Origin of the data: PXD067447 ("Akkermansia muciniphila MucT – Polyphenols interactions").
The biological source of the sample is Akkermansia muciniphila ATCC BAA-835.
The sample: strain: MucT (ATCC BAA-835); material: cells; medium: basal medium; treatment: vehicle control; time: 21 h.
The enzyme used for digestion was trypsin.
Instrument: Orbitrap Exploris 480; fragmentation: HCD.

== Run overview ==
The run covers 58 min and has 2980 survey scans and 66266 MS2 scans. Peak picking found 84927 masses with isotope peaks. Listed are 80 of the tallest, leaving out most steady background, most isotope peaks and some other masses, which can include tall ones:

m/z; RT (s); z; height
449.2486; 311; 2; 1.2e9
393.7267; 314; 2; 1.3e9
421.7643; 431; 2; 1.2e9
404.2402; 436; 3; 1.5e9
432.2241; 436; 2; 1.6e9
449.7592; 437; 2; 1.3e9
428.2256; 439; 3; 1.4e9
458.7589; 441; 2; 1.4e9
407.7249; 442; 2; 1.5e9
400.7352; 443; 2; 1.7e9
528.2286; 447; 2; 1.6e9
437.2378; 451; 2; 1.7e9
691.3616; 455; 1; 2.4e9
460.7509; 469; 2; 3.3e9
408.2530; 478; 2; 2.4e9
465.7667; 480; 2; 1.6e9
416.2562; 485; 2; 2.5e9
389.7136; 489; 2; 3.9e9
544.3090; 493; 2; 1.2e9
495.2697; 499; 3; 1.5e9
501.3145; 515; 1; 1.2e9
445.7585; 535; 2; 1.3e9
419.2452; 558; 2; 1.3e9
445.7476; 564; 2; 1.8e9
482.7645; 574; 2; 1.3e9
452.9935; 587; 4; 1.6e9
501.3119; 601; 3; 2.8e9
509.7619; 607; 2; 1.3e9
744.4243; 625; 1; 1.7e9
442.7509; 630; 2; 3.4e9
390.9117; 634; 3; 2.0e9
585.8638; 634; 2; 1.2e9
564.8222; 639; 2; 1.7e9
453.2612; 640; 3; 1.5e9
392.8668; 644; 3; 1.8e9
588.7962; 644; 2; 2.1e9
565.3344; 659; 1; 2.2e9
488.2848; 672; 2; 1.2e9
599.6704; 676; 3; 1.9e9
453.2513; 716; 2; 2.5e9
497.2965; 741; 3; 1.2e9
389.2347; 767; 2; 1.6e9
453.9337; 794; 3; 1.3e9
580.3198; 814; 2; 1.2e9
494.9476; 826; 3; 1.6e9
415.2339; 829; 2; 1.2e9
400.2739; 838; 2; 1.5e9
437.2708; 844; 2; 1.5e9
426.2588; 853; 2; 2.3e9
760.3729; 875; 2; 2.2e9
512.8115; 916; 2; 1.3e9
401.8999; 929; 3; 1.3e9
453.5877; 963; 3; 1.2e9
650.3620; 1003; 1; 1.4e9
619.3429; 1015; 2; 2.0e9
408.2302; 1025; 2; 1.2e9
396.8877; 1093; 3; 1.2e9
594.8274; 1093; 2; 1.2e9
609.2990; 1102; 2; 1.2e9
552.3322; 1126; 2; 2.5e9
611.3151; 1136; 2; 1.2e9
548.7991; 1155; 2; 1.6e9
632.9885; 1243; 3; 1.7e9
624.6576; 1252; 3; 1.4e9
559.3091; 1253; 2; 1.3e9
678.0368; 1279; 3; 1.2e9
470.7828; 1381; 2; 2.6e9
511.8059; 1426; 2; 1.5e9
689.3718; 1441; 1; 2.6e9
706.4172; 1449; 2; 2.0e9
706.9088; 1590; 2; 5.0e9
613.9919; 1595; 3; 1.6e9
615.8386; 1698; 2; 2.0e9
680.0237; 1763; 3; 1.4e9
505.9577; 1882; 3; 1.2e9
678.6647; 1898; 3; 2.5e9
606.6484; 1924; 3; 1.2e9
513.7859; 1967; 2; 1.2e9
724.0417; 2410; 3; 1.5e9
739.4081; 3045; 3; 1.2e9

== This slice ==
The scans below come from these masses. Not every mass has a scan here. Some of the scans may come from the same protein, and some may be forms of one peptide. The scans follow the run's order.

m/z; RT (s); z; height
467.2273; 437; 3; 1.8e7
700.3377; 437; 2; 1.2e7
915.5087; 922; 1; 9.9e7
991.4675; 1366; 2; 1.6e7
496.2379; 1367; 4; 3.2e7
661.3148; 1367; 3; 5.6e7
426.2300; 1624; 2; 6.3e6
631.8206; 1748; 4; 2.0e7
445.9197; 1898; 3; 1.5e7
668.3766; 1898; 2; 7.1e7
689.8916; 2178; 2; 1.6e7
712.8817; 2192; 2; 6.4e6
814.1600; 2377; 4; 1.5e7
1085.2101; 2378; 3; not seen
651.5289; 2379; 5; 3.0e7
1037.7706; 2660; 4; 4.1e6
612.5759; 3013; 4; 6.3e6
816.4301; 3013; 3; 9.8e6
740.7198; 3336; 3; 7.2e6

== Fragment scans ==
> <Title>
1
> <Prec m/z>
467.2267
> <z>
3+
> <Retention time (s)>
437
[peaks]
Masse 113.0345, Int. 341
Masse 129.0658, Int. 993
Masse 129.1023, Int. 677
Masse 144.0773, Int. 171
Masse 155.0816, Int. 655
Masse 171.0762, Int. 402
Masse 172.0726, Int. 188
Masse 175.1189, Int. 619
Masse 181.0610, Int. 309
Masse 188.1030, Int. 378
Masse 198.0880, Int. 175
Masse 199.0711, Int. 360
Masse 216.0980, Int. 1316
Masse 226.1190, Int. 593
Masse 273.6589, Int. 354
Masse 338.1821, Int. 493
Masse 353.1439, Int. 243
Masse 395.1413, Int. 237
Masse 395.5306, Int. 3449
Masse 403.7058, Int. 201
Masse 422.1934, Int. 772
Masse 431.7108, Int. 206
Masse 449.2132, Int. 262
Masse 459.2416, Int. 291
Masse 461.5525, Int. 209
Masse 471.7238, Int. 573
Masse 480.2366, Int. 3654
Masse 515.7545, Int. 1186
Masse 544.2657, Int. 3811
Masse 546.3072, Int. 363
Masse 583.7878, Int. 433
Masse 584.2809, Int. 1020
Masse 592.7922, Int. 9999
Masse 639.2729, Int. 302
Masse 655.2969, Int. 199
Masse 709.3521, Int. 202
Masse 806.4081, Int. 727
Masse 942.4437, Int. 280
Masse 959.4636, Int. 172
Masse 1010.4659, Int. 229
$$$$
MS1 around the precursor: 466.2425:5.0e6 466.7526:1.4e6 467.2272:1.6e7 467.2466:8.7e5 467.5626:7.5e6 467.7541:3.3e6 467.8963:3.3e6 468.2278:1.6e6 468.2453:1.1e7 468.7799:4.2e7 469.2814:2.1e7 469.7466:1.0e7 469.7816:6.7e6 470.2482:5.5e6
Potential peptides:
- TNPGAPNSDNTRR - 99%
Source protein: Argininosuccinate lyase (argH, B2UQD9)
Fragment matches: 175.12: y1, 546.31: y4, 273.66: y4^2, 431.71: y7^2, 959.46: y8, 480.24: y8^2, 515.75: y9^2, 544.27: y10^2, 592.79: y11^2, 395.53: y11^3, 216.10: b2, 942.44: y8-17, 471.72: y8-17^2, 583.79: y11-18^2, 584.28: y11-17^2, 198.09: b2-18, 199.07: b2-17, 353.14: b4-17, 188.10: a2, 461.55: p-17^3, 129.07: int GA, 155.08: int PG, 226.12: int PGA

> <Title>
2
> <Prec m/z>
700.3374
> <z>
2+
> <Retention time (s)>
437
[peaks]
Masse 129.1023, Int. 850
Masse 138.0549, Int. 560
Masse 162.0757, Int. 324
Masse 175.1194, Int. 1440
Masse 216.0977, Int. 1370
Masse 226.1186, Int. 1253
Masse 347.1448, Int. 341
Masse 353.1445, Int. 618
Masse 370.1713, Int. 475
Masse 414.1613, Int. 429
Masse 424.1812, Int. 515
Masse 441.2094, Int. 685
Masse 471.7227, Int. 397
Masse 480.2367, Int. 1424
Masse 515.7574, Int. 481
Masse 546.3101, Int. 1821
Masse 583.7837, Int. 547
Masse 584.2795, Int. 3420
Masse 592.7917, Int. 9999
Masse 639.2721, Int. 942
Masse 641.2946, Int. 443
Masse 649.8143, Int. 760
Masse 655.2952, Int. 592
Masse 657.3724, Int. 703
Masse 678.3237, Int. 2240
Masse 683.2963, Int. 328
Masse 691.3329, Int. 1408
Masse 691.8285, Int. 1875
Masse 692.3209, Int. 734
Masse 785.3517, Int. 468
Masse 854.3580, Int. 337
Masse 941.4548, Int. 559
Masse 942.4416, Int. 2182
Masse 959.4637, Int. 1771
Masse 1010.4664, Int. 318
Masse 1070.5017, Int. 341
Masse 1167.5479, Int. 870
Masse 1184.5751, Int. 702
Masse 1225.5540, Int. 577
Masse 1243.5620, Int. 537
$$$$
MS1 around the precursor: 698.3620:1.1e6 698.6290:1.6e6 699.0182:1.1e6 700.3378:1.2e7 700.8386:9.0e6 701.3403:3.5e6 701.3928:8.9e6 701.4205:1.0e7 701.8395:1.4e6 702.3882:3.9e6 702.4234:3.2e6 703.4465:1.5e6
The same neutral mass as scan 1, at another charge and at about the same time. The peaks in common include that scan's b2, y1, y4, y8, y8^2, y9^2 and y11^2.
Potential peptides:
- TNPGAPNSDNTRR - 99%
Source protein: Argininosuccinate lyase (argH, B2UQD9)
Fragment matches: 175.12: y1, 546.31: y4, 959.46: y8, 480.24: y8^2, 515.76: y9^2, 1184.58: y11, 592.79: y11^2, 649.81: y12^2, 216.10: b2, 370.17: b4, 441.21: b5, 854.36: b9, 1225.55: b12, 941.45: y8-18, 942.44: y8-17, 471.72: y8-17^2, 1070.50: y10-17, 1167.55: y11-17, 583.78: y11-18^2, 584.28: y11-17^2, 641.29: y12-17^2, 353.14: b4-17, 424.18: b5-17, 691.33: p-18^2, 691.83: p-17^2, 226.12: int PGA, 414.16: int PNSD

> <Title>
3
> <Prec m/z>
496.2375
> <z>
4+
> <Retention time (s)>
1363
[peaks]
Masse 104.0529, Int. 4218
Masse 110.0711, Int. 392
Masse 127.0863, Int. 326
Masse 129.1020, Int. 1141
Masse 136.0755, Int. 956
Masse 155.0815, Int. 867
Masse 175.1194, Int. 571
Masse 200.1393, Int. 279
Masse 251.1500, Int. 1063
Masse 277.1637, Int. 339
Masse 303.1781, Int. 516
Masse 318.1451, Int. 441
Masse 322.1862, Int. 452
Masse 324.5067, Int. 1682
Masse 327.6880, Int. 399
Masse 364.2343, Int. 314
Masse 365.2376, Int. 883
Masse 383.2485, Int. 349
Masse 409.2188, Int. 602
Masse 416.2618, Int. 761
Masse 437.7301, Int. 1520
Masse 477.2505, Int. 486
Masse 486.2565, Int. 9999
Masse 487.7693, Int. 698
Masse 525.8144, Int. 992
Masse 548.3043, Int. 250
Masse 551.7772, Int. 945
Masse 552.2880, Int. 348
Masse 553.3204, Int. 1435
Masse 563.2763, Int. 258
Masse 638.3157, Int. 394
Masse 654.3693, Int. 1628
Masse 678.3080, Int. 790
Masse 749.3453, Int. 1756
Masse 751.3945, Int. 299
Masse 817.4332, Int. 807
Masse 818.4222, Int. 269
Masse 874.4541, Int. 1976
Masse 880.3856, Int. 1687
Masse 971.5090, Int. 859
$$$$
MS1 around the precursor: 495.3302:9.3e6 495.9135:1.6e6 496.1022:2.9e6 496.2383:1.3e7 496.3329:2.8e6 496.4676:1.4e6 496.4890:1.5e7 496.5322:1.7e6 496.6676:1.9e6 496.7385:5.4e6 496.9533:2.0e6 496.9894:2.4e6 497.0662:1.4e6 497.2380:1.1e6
Potential peptides:
- AKEYADAMMPGYTHLQR - 99%
Source protein: Argininosuccinate lyase (argH, B2UQD9)
Fragment matches: 175.12: y1, 303.18: y2, 416.26: y3, 553.32: y4, 277.16: y4^2, 654.37: y5, 327.69: y5^2, 817.43: y6, 409.22: y6^2, 874.45: y7, 437.73: y7^2, 971.51: y8, 486.26: y8^2, 324.51: y8^3, 551.78: y9^2, 200.14: b2, 563.28: b5, 678.31: b6, 749.35: b7, 880.39: b8, 477.25: y8-18^2, 127.09: int PG-28, 155.08: int PG, 251.15: int HL, 318.15: int PGY, 104.05: M immonium, 110.07: H immonium, 136.08: Y immonium

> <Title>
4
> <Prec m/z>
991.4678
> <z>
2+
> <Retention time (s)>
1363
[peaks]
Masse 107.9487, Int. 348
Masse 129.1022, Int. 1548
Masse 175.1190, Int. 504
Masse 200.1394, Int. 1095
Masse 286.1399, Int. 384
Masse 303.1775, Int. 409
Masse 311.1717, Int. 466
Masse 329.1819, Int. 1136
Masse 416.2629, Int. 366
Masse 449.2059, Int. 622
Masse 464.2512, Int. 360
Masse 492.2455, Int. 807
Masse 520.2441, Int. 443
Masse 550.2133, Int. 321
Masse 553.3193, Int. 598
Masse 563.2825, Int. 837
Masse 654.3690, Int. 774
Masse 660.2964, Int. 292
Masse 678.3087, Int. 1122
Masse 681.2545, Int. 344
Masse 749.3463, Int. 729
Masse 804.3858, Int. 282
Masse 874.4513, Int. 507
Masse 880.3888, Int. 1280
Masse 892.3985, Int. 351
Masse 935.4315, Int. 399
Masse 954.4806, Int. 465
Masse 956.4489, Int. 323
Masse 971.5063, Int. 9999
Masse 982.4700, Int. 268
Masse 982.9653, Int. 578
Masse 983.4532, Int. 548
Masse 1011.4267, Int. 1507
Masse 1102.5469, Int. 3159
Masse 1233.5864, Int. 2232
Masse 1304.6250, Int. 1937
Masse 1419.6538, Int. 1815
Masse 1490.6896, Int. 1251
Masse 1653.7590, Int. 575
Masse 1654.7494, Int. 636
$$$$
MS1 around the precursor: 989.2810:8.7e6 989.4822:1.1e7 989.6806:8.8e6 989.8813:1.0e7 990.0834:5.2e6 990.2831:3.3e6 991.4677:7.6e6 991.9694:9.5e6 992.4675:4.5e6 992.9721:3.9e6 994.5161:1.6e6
Same neutral mass as scan 3, at another charge and at about the same time. Shared peaks include that scan's b8, y1, y2, y3, y4, y5, y7 and y8.
Potential peptides:
- AKEYADAMMPGYTHLQR - 99%
Source protein: Argininosuccinate lyase (argH, B2UQD9)
Fragment matches: 175.12: y1, 303.18: y2, 416.26: y3, 553.32: y4, 654.37: y5, 874.45: y7, 971.51: y8, 1102.55: y9, 1233.59: y10, 1304.63: y11, 1419.65: y12, 1490.69: y13, 1653.76: y14, 200.14: b2, 329.18: b3, 492.25: b4, 563.28: b5, 678.31: b6, 749.35: b7, 880.39: b8, 1011.43: b9, 954.48: y8-17, 311.17: b3-18, 660.30: b6-18, 464.25: a4, 982.47: p-18^2, 982.97: p-18^2 isotope, 1654.75: y14 isotope

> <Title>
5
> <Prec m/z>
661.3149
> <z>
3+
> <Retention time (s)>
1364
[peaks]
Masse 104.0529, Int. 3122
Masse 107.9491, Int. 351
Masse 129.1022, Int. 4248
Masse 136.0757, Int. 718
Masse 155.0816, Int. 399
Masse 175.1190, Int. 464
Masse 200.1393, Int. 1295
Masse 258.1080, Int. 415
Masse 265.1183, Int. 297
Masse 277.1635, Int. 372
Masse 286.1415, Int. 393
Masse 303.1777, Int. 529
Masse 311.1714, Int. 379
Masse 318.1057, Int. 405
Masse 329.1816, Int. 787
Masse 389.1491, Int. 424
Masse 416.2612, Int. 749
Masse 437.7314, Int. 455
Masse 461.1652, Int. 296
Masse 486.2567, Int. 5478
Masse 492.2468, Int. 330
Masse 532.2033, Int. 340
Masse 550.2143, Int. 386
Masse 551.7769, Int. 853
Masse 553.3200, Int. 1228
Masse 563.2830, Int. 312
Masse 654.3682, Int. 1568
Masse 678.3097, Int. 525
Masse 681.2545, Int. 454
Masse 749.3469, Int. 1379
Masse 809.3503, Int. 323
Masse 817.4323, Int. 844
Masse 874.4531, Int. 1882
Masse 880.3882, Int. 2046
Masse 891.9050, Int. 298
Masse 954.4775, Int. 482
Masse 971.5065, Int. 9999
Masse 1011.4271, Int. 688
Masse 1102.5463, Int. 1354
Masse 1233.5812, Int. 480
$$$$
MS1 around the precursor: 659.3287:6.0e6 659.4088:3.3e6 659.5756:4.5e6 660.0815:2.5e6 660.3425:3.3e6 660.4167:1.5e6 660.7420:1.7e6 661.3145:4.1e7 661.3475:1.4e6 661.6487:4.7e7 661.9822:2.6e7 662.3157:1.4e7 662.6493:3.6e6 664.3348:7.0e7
The same neutral mass as scan 4, in a different charge state and at about the same time. The peaks in common include that scan's y2, y3, y4, y5, y7, y8, y9 and y10.
Potential peptides:
- AKEYADAMMPGYTHLQR - 99%
Source protein: Argininosuccinate lyase (argH, B2UQD9)
Fragment matches: 175.12: y1, 303.18: y2, 416.26: y3, 553.32: y4, 277.16: y4^2, 654.37: y5, 817.43: y6, 874.45: y7, 437.73: y7^2, 971.51: y8, 486.26: y8^2, 1102.55: y9, 551.78: y9^2, 1233.58: y10, 891.91: y15^2, 200.14: b2, 329.18: b3, 492.25: b4, 563.28: b5, 678.31: b6, 749.35: b7, 880.39: b8, 1011.43: b9, 954.48: y8-17, 311.17: b3-18, 155.08: int PG, 258.11: int ADA, 265.12: int YT, 389.15: int ADAM, 104.05: M immonium, 136.08: Y immonium

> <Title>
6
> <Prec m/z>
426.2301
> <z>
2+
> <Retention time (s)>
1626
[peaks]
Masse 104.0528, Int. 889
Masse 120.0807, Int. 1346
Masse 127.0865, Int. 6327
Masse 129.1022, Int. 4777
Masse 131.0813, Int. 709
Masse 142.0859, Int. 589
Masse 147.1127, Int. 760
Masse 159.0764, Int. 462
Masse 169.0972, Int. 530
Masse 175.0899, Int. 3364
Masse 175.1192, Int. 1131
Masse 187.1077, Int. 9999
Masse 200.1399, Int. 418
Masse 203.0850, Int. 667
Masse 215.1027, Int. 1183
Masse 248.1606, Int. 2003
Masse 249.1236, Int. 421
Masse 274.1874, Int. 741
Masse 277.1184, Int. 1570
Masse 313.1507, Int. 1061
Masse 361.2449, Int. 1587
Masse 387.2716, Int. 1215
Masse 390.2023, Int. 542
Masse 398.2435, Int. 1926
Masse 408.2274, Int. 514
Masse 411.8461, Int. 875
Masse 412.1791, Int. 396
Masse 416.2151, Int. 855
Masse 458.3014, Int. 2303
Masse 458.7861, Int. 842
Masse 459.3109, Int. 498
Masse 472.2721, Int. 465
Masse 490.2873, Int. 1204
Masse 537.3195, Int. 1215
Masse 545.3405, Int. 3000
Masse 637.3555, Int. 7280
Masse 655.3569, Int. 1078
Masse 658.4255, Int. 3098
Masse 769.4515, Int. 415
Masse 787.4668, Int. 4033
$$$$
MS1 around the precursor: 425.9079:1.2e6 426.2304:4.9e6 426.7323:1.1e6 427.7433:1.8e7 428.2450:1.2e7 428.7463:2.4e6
Potential peptides:
- DVFELTK - 99%
Source protein: Argininosuccinate lyase (argH, B2UQD9)
Fragment matches: 147.11: y1, 248.16: y2, 361.24: y3, 490.29: y4, 637.36: y5, 215.10: b2, 129.10: y1-18, 472.27: y4-18, 187.11: a2, 390.20: int FEL, 120.08: F immonium
Probable co-eluting peptide: AMSAKELSALVR/3 at m/z 425.91, with 175.12: y1, 203.09: b2, 274.19: y2, 387.27: y3, 545.34: y5, 658.43: y6, 787.47: y7

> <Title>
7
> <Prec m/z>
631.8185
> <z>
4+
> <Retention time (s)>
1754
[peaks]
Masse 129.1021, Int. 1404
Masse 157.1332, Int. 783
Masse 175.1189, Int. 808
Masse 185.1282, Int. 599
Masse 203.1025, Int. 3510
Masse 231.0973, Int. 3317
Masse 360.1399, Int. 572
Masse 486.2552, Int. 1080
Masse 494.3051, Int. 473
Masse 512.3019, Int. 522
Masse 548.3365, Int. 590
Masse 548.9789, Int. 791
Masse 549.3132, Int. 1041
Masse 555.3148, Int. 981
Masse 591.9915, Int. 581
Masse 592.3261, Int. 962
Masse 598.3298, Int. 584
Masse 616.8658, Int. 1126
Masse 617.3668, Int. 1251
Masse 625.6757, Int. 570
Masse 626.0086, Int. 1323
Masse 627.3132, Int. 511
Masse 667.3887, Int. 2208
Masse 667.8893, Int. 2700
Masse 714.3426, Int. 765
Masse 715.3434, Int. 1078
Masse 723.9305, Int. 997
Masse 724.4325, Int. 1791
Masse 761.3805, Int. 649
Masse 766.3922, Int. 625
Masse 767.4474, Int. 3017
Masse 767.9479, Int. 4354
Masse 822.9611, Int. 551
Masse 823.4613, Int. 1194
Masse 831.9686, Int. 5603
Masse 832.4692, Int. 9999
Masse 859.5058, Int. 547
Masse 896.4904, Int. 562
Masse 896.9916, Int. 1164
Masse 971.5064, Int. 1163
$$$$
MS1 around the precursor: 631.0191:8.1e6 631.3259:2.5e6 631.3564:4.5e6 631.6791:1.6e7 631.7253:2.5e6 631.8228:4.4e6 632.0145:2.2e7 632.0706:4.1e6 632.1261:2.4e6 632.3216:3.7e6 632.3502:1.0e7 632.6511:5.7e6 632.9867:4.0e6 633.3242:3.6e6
Compared with scan 5, the neutral mass is about 542.32 Da heavier. Recurring here: that scan's y1, y8 and y8^2.
Potential peptides:
- ALVMKAKEYADAMMPGYTHLQR - 60%
Source protein: Argininosuccinate lyase (argH, B2UQD9), if the peptide is right
Fragment matches: 175.12: y1, 971.51: y8, 486.26: y8^2, 185.13: b2, 157.13: a2, 627.31: p-18^4

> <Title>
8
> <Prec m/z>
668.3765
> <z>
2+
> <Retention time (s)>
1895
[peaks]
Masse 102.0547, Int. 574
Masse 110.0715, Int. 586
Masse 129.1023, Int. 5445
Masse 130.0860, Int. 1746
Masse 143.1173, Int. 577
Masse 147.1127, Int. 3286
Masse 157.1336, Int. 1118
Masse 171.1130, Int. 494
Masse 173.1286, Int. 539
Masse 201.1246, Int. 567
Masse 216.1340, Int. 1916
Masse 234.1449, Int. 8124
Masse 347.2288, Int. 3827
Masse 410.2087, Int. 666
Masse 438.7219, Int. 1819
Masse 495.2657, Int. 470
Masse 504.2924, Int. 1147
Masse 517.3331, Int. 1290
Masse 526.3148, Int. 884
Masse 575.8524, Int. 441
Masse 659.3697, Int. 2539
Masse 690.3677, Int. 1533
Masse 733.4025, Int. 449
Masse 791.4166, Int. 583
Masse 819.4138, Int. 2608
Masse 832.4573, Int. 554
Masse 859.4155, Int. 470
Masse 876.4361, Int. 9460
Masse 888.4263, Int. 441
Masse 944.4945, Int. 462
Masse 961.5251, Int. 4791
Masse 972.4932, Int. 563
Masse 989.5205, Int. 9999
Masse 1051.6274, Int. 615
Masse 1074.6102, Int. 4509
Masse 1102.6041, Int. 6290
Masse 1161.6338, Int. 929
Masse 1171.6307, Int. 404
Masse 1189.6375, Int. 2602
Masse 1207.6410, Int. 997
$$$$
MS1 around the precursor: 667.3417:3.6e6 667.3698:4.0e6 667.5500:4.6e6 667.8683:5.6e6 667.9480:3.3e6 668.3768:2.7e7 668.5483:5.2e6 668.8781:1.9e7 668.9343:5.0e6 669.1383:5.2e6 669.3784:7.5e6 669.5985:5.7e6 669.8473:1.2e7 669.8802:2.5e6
Potential peptides:
- RIAYWEGILSK - 99%
Source protein: Argininosuccinate lyase (argH, B2UQD9)
Fragment matches: 147.11: y1, 234.14: y2, 347.23: y3, 517.33: y5, 832.46: y7, 504.29: b4, 690.37: b5, 819.41: b6, 410.21: b6^2, 876.44: b7, 438.72: b7^2, 989.52: b8, 495.27: b8^2, 1102.60: b9, 1189.64: b10, 129.10: y1-18, 130.09: y1-17, 216.13: y2-18, 1161.63: y10-18, 859.42: b7-17, 972.49: b8-17, 1171.63: b10-18, 791.42: a6, 961.53: a8, 1074.61: a9, 659.37: p-18^2, 143.12: int GI-28, 171.11: int GI, 173.13: int LS-28, 201.12: int LS, 102.05: E immonium

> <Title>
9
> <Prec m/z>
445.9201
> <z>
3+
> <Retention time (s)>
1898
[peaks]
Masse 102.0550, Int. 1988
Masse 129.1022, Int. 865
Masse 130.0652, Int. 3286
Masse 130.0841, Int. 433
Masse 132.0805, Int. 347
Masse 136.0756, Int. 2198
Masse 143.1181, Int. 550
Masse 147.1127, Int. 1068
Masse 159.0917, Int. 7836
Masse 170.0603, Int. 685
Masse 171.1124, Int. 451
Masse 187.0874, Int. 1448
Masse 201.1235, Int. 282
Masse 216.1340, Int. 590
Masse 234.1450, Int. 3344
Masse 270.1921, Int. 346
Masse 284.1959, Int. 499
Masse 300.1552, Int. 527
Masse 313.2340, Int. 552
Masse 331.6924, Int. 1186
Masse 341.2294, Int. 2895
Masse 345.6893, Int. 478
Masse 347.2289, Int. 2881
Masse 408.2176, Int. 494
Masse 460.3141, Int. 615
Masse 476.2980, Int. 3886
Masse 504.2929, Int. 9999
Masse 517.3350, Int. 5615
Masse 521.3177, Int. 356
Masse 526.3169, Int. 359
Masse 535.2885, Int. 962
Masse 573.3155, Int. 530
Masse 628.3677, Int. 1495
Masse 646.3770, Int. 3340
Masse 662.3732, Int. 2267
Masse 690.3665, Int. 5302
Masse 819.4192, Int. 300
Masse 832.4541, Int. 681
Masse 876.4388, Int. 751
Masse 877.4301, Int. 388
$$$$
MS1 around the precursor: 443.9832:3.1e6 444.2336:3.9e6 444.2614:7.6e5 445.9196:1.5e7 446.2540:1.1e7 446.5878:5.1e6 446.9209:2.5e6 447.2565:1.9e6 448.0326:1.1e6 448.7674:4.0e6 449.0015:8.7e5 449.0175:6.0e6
The same neutral mass as scan 8, in a different charge state and at about the same time. The peaks in common include scan 8's b5, b6, b7, y1, y2, y3, y5 and y7.
Potential peptides:
- RIAYWEGILSK - 99%
Source protein: Argininosuccinate lyase (argH, B2UQD9)
Fragment matches: 147.11: y1, 234.15: y2, 347.23: y3, 460.31: y4, 517.34: y5, 646.38: y6, 832.45: y7, 270.19: b2, 341.23: b3, 504.29: b4, 690.37: b5, 345.69: b5^2, 819.42: b6, 876.44: b7, 129.10: y1-18, 130.08: y1-17, 216.13: y2-18, 628.37: y6-18, 408.22: y7-17^2, 313.23: a3, 476.30: a4, 662.37: a5, 143.12: int GI-28, 171.11: int GI, 201.12: int LS, 284.20: int GIL, 300.16: int EGI, 102.06: E immonium, 136.08: Y immonium, 159.09: W immonium

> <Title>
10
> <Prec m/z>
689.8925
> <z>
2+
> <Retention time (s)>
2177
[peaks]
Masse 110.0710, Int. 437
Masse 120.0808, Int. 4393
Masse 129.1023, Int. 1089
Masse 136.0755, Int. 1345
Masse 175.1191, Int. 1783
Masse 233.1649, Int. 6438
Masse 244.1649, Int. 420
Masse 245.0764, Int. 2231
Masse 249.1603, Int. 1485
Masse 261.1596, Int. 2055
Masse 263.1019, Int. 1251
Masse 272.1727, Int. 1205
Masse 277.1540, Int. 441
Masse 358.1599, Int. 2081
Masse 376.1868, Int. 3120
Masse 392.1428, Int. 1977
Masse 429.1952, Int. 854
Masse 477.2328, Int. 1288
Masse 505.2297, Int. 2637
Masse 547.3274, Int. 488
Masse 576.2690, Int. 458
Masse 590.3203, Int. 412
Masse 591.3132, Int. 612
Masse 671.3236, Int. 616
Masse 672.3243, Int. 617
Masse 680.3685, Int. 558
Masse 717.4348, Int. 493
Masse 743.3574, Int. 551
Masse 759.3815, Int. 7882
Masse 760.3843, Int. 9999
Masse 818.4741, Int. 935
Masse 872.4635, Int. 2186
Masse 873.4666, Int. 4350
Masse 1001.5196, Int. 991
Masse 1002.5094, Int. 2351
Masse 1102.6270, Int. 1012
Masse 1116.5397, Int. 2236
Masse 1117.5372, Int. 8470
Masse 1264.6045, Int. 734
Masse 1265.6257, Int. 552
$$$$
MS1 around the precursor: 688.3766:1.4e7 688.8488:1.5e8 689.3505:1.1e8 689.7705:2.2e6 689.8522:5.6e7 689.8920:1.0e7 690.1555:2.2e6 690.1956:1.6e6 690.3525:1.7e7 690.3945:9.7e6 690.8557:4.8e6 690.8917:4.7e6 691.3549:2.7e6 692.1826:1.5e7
Potential peptides:
- LYGNLTAVMVAVK - 90%
Source protein: Argininosuccinate lyase (argH, B2UQD9)
Fragment matches: 547.33: y5, 717.43: y7, 818.47: y8, 1102.63: y11, 277.15: b2, 129.10: y1-18, 249.16: a2, 136.08: Y immonium
Probable co-eluting peptide: LFDEIAPLCAER/2 at m/z 688.85, with 175.12: y1, 261.16: b2, 376.19: b3, 505.23: b4, 759.38: y7, 872.46: y8, 1116.54: y10

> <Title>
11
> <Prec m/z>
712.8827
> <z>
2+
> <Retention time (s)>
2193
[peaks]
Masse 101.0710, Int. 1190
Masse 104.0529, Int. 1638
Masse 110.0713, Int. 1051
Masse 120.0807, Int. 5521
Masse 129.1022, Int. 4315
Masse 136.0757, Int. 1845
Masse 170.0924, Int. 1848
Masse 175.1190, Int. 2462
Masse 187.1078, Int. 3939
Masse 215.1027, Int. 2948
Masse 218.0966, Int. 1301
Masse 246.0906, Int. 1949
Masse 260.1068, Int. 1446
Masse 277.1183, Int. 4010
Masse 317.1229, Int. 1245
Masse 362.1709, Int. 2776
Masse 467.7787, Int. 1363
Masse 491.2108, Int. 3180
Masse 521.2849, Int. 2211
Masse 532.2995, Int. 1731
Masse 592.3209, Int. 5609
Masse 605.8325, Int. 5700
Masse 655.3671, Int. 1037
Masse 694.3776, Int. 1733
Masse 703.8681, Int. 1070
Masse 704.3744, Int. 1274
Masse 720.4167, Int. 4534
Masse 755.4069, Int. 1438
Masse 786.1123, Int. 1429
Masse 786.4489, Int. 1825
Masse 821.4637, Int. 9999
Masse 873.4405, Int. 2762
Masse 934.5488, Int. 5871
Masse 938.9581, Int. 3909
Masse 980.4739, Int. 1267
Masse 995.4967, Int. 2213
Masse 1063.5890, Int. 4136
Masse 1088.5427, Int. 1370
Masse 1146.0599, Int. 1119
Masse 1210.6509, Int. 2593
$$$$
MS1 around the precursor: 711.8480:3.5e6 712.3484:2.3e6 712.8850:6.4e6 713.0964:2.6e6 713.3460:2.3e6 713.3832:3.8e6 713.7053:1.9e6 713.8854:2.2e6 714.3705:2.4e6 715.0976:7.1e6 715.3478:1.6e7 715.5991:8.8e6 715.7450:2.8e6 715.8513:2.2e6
Relative to scan 6, the neutral mass is about 573.31 Da heavier. Shared peaks include that scan's b2. Moved by the same mass: that scan's y1 to 720.42 (y6 here), y2 to 821.46 (y7 here), y3 to 934.55 (y8 here), y4 to 1063.59 (y9 here), y5 to 1210.65 (y10 here).
Potential peptides:
- DVFELTKAFAQR - 99%
Source protein: Argininosuccinate lyase (argH, B2UQD9)
Fragment matches: 175.12: y1, 521.28: y4, 592.32: y5, 720.42: y6, 821.46: y7, 934.55: y8, 467.78: y8^2, 1063.59: y9, 532.30: y9^2, 1210.65: y10, 605.83: y10^2, 655.37: y11^2, 215.10: b2, 362.17: b3, 491.21: b4, 187.11: a2, 704.37: p-17^2, 277.12: int FE, 101.07: Q immonium, 120.08: F immonium

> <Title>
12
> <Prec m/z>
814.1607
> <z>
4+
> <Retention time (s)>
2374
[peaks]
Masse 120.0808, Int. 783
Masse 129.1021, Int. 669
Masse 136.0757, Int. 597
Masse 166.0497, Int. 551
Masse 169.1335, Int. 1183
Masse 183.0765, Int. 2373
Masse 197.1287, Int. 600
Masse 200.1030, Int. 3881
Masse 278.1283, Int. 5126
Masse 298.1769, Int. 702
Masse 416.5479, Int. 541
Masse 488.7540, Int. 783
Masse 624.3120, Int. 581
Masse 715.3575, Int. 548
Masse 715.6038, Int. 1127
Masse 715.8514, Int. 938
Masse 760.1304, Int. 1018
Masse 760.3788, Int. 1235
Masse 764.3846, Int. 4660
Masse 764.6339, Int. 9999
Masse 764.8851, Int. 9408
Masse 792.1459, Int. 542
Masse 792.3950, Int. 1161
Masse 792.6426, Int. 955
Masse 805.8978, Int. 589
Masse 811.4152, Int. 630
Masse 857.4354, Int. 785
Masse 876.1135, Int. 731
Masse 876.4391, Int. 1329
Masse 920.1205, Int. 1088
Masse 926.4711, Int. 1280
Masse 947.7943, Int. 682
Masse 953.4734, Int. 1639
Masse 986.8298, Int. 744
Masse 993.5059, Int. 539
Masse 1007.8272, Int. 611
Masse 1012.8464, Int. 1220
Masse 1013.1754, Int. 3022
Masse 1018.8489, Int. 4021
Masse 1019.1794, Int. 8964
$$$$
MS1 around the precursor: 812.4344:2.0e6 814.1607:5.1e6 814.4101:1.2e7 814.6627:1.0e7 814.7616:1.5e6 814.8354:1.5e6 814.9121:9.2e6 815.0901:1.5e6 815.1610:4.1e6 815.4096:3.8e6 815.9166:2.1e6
Potential peptides:
- AQPVTMGHHLLAYVEMLDRDADRLKDCR - 90%
Source protein: Argininosuccinate lyase (argH, B2UQD9)
Fragment matches: 278.13: y2, 488.75: y8^2, 624.31: y10^2, 416.55: y10^3, 811.42: y20^3, 876.11: y22^3, 953.47: y24^3, 1018.85: y26^3, 764.38: y26^4, 200.10: b2, 183.08: b2-17, 298.18: int PVT, 136.08: Y immonium, 764.63: y26^4 isotope, 764.89: y26^4 2nd isotope, 1019.18: y26^3 isotope

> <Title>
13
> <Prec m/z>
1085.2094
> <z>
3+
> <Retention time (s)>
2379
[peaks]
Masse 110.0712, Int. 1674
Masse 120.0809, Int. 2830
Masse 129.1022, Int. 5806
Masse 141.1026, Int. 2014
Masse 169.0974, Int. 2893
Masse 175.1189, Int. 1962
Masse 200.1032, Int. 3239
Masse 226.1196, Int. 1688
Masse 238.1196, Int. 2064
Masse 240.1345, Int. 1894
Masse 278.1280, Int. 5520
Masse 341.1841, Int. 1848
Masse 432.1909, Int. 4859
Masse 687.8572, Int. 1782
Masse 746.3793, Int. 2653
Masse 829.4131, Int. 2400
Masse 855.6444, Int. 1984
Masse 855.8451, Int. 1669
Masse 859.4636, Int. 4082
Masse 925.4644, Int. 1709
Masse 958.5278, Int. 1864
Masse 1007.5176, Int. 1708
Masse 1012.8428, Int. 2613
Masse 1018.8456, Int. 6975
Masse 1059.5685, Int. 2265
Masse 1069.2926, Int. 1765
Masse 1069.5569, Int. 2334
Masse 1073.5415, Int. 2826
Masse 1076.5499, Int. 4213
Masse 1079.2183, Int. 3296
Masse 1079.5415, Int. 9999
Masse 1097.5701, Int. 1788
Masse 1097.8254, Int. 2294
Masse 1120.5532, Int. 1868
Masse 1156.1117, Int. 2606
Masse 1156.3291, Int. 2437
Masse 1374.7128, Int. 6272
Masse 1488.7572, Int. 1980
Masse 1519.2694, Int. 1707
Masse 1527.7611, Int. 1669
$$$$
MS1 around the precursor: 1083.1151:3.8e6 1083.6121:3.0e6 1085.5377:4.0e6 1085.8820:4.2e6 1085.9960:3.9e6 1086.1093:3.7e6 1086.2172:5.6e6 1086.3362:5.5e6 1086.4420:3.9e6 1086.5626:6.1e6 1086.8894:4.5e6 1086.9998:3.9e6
Same neutral mass as scan 12, in a different charge state and at about the same time. The peaks in common include that scan's b2, y2 and y26^3.
Potential peptides:
- AQPVTMGHHLLAYVEMLDRDADRLKDCR - 60%
Source protein: Argininosuccinate lyase (argH, B2UQD9), if the peptide is right
Fragment matches: 175.12: y1, 278.13: y2, 1527.76: y26^2, 1018.85: y26^3, 200.10: b2, 1488.76: b26^2, 1073.54: b19-17^2, 1079.54: p-17^3, 110.07: H immonium

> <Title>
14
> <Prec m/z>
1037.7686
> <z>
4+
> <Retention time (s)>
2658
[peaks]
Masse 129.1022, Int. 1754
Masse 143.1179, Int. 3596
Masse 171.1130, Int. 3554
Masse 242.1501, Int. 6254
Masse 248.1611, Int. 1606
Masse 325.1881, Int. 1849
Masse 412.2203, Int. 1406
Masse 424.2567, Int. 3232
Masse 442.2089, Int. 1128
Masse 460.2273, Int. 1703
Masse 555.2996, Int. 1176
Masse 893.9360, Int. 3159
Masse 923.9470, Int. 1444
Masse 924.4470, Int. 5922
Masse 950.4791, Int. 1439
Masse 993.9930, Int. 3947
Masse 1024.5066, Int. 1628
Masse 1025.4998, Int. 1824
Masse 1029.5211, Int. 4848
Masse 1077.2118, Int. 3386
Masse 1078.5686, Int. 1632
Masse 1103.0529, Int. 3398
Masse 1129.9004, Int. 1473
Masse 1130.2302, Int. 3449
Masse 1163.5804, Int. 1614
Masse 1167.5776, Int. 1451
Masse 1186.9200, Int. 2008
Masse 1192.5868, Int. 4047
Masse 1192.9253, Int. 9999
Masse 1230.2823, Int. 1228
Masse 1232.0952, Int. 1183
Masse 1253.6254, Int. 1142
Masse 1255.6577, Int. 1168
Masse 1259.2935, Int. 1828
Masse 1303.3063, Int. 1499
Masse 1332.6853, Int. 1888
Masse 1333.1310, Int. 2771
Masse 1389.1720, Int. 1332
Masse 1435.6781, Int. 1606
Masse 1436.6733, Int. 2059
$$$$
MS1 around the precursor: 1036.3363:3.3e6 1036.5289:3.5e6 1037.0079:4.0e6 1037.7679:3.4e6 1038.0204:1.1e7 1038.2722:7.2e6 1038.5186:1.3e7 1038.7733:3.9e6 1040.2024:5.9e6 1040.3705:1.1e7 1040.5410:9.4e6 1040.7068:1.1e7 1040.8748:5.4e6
Potential peptides:
- AVAMSISTGTPLNKLSDEQFASISNAYGTDARDVFELTK - 90%
Source protein: Argininosuccinate lyase (argH, B2UQD9)
Fragment matches: 248.16: y2, 893.94: y16^2, 950.48: y17^2, 993.99: y18^2, 1029.52: y19^2, 1103.05: y20^2, 1389.17: y25^2, 1077.21: y29^3, 1129.90: y31^3, 1163.58: y32^3, 1192.59: y33^3, 1230.28: y34^3, 1259.29: y35^3, 171.11: b2, 242.15: b3, 460.23: b5, 129.10: y1-18, 442.21: b5-18, 555.30: b6-18, 143.12: a2, 325.19: int PLN, 1130.23: y31^3 isotope, 1192.93: y33^3 isotope

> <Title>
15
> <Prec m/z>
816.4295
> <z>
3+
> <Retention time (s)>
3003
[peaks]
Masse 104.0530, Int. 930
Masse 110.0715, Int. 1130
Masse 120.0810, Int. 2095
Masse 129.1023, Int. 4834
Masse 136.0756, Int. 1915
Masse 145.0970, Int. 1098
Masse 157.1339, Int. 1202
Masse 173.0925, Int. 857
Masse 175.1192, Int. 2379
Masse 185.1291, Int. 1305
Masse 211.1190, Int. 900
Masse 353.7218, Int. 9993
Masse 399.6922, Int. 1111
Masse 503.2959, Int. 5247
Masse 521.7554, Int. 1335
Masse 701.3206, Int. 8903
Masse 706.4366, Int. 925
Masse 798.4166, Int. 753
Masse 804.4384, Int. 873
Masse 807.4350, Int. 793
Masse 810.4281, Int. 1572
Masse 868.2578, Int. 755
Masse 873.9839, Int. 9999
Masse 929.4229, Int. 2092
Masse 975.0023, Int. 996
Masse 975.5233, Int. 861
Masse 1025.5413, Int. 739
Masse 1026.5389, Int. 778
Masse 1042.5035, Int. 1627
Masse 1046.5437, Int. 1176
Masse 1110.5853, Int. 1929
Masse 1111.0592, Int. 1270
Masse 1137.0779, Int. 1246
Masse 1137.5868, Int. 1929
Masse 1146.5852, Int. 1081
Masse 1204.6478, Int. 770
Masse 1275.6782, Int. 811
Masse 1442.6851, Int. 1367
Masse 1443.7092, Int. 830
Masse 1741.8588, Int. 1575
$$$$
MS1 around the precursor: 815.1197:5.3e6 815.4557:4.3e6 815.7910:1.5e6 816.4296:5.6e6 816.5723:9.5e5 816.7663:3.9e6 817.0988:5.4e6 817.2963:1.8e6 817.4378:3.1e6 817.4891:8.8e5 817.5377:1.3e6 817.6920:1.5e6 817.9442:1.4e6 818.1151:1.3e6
Potential peptides:
- AREAASDPMLLATDLADYLVRR - 90%
Source protein: Argininosuccinate lyase (argH, B2UQD9)
Fragment matches: 175.12: y1, 706.44: y5, 353.72: y5^2, 503.30: y8^2, 873.98: y15^2, 975.00: y17^2, 1110.59: y20^2, 701.32: b7, 399.69: b8^2, 929.42: b9, 1042.50: b10, 521.76: b10^2, 1442.69: b14, 1741.86: b17, 1137.08: b21^2, 804.44: y6-17, 1204.65: y10-17, 1275.68: y11-17, 211.12: b2-17, 1137.59: b11-18, 810.43: p-18^3, 145.10: int AT-28, 157.13: int LA-28, 173.09: int AT, 185.13: int LA, 104.05: M immonium, 136.08: Y immonium

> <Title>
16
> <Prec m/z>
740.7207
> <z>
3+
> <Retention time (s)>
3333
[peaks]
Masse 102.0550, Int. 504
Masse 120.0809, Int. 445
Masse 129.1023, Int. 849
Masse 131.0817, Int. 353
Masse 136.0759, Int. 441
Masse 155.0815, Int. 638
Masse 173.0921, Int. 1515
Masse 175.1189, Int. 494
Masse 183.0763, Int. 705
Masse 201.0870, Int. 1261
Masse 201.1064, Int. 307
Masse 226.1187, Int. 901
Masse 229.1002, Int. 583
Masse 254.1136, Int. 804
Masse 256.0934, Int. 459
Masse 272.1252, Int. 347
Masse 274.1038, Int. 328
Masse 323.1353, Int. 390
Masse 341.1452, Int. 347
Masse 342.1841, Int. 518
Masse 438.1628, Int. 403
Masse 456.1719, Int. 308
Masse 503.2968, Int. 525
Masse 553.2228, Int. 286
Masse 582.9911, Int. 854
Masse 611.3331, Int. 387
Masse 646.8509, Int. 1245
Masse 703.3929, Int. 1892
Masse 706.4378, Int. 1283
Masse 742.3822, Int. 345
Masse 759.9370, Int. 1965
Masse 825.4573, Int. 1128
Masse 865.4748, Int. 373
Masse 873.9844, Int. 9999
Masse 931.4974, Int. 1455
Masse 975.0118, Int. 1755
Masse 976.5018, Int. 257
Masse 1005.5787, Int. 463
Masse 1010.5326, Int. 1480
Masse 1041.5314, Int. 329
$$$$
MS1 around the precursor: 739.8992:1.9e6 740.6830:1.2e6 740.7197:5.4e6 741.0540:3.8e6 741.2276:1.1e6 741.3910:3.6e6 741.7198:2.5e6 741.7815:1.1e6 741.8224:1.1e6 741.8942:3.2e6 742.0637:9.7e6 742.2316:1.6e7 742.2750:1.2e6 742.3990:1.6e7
Compared with scan 15, this peptide measures about 227.13 Da lighter. Shared peaks include scan 15's y1, y5, y8^2, y15^2 and y17^2.
Potential peptides:
- EAASDPMLLATDLADYLVRR - 99%
Source protein: Argininosuccinate lyase (argH, B2UQD9)
Fragment matches: 175.12: y1, 706.44: y5, 1005.58: y8, 503.30: y8^2, 611.33: y10^2, 646.85: y11^2, 703.39: y12^2, 759.94: y13^2, 825.46: y14^2, 873.98: y15^2, 931.50: y16^2, 975.01: y17^2, 1010.53: y18^2, 201.09: b2, 272.13: b3, 865.47: y15-17^2, 183.08: b2-18, 254.11: b3-18, 341.15: b4-18, 456.17: b5-18, 553.22: b6-18, 102.06: a1, 173.09: a2, 201.11: int PM-28, 229.10: int PM, 256.09: int ASD-18, 274.10: int ASD, 342.18: int PML, 136.08: Y immonium

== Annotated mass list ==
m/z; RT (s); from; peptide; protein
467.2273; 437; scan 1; TNPGAPNSDNTRR; argH
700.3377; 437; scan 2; TNPGAPNSDNTRR; argH
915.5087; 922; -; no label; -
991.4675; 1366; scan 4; AKEYADAMMPGYTHLQR; argH
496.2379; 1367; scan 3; AKEYADAMMPGYTHLQR; argH
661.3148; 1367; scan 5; AKEYADAMMPGYTHLQR; argH
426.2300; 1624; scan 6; DVFELTK; argH
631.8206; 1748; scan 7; ALVMKAKEYADAMMPGYTHLQR (uncertain); argH, if the peptide is right
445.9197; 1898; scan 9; RIAYWEGILSK; argH
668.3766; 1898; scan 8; RIAYWEGILSK; argH
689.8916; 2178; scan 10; LYGNLTAVMVAVK; argH
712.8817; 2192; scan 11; DVFELTKAFAQR; argH
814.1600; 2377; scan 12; AQPVTMGHHLLAYVEMLDRDADRLKDCR; argH
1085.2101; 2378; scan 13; AQPVTMGHHLLAYVEMLDRDADRLKDCR (uncertain); argH, if the peptide is right
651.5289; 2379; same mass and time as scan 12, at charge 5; AQPVTMGHHLLAYVEMLDRDADRLKDCR; argH
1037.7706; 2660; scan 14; AVAMSISTGTPLNKLSDEQFASISNAYGTDARDVFELTK; argH
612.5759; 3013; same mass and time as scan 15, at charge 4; AREAASDPMLLATDLADYLVRR; argH
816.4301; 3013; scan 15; AREAASDPMLLATDLADYLVRR; argH
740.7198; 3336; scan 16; EAASDPMLLATDLADYLVRR; argH

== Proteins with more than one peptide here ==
- Scans 1, 2, 3, 4, 5, 6, 8, 9, 10, 11, 12, 14, 15 and 16: 10 peptides of Argininosuccinate lyase (argH, B2UQD9). These scans cover residues 143-187, 299-311, 356-377 and 391-458 of its 458 residues. Scans 7 and 13 may belong here too.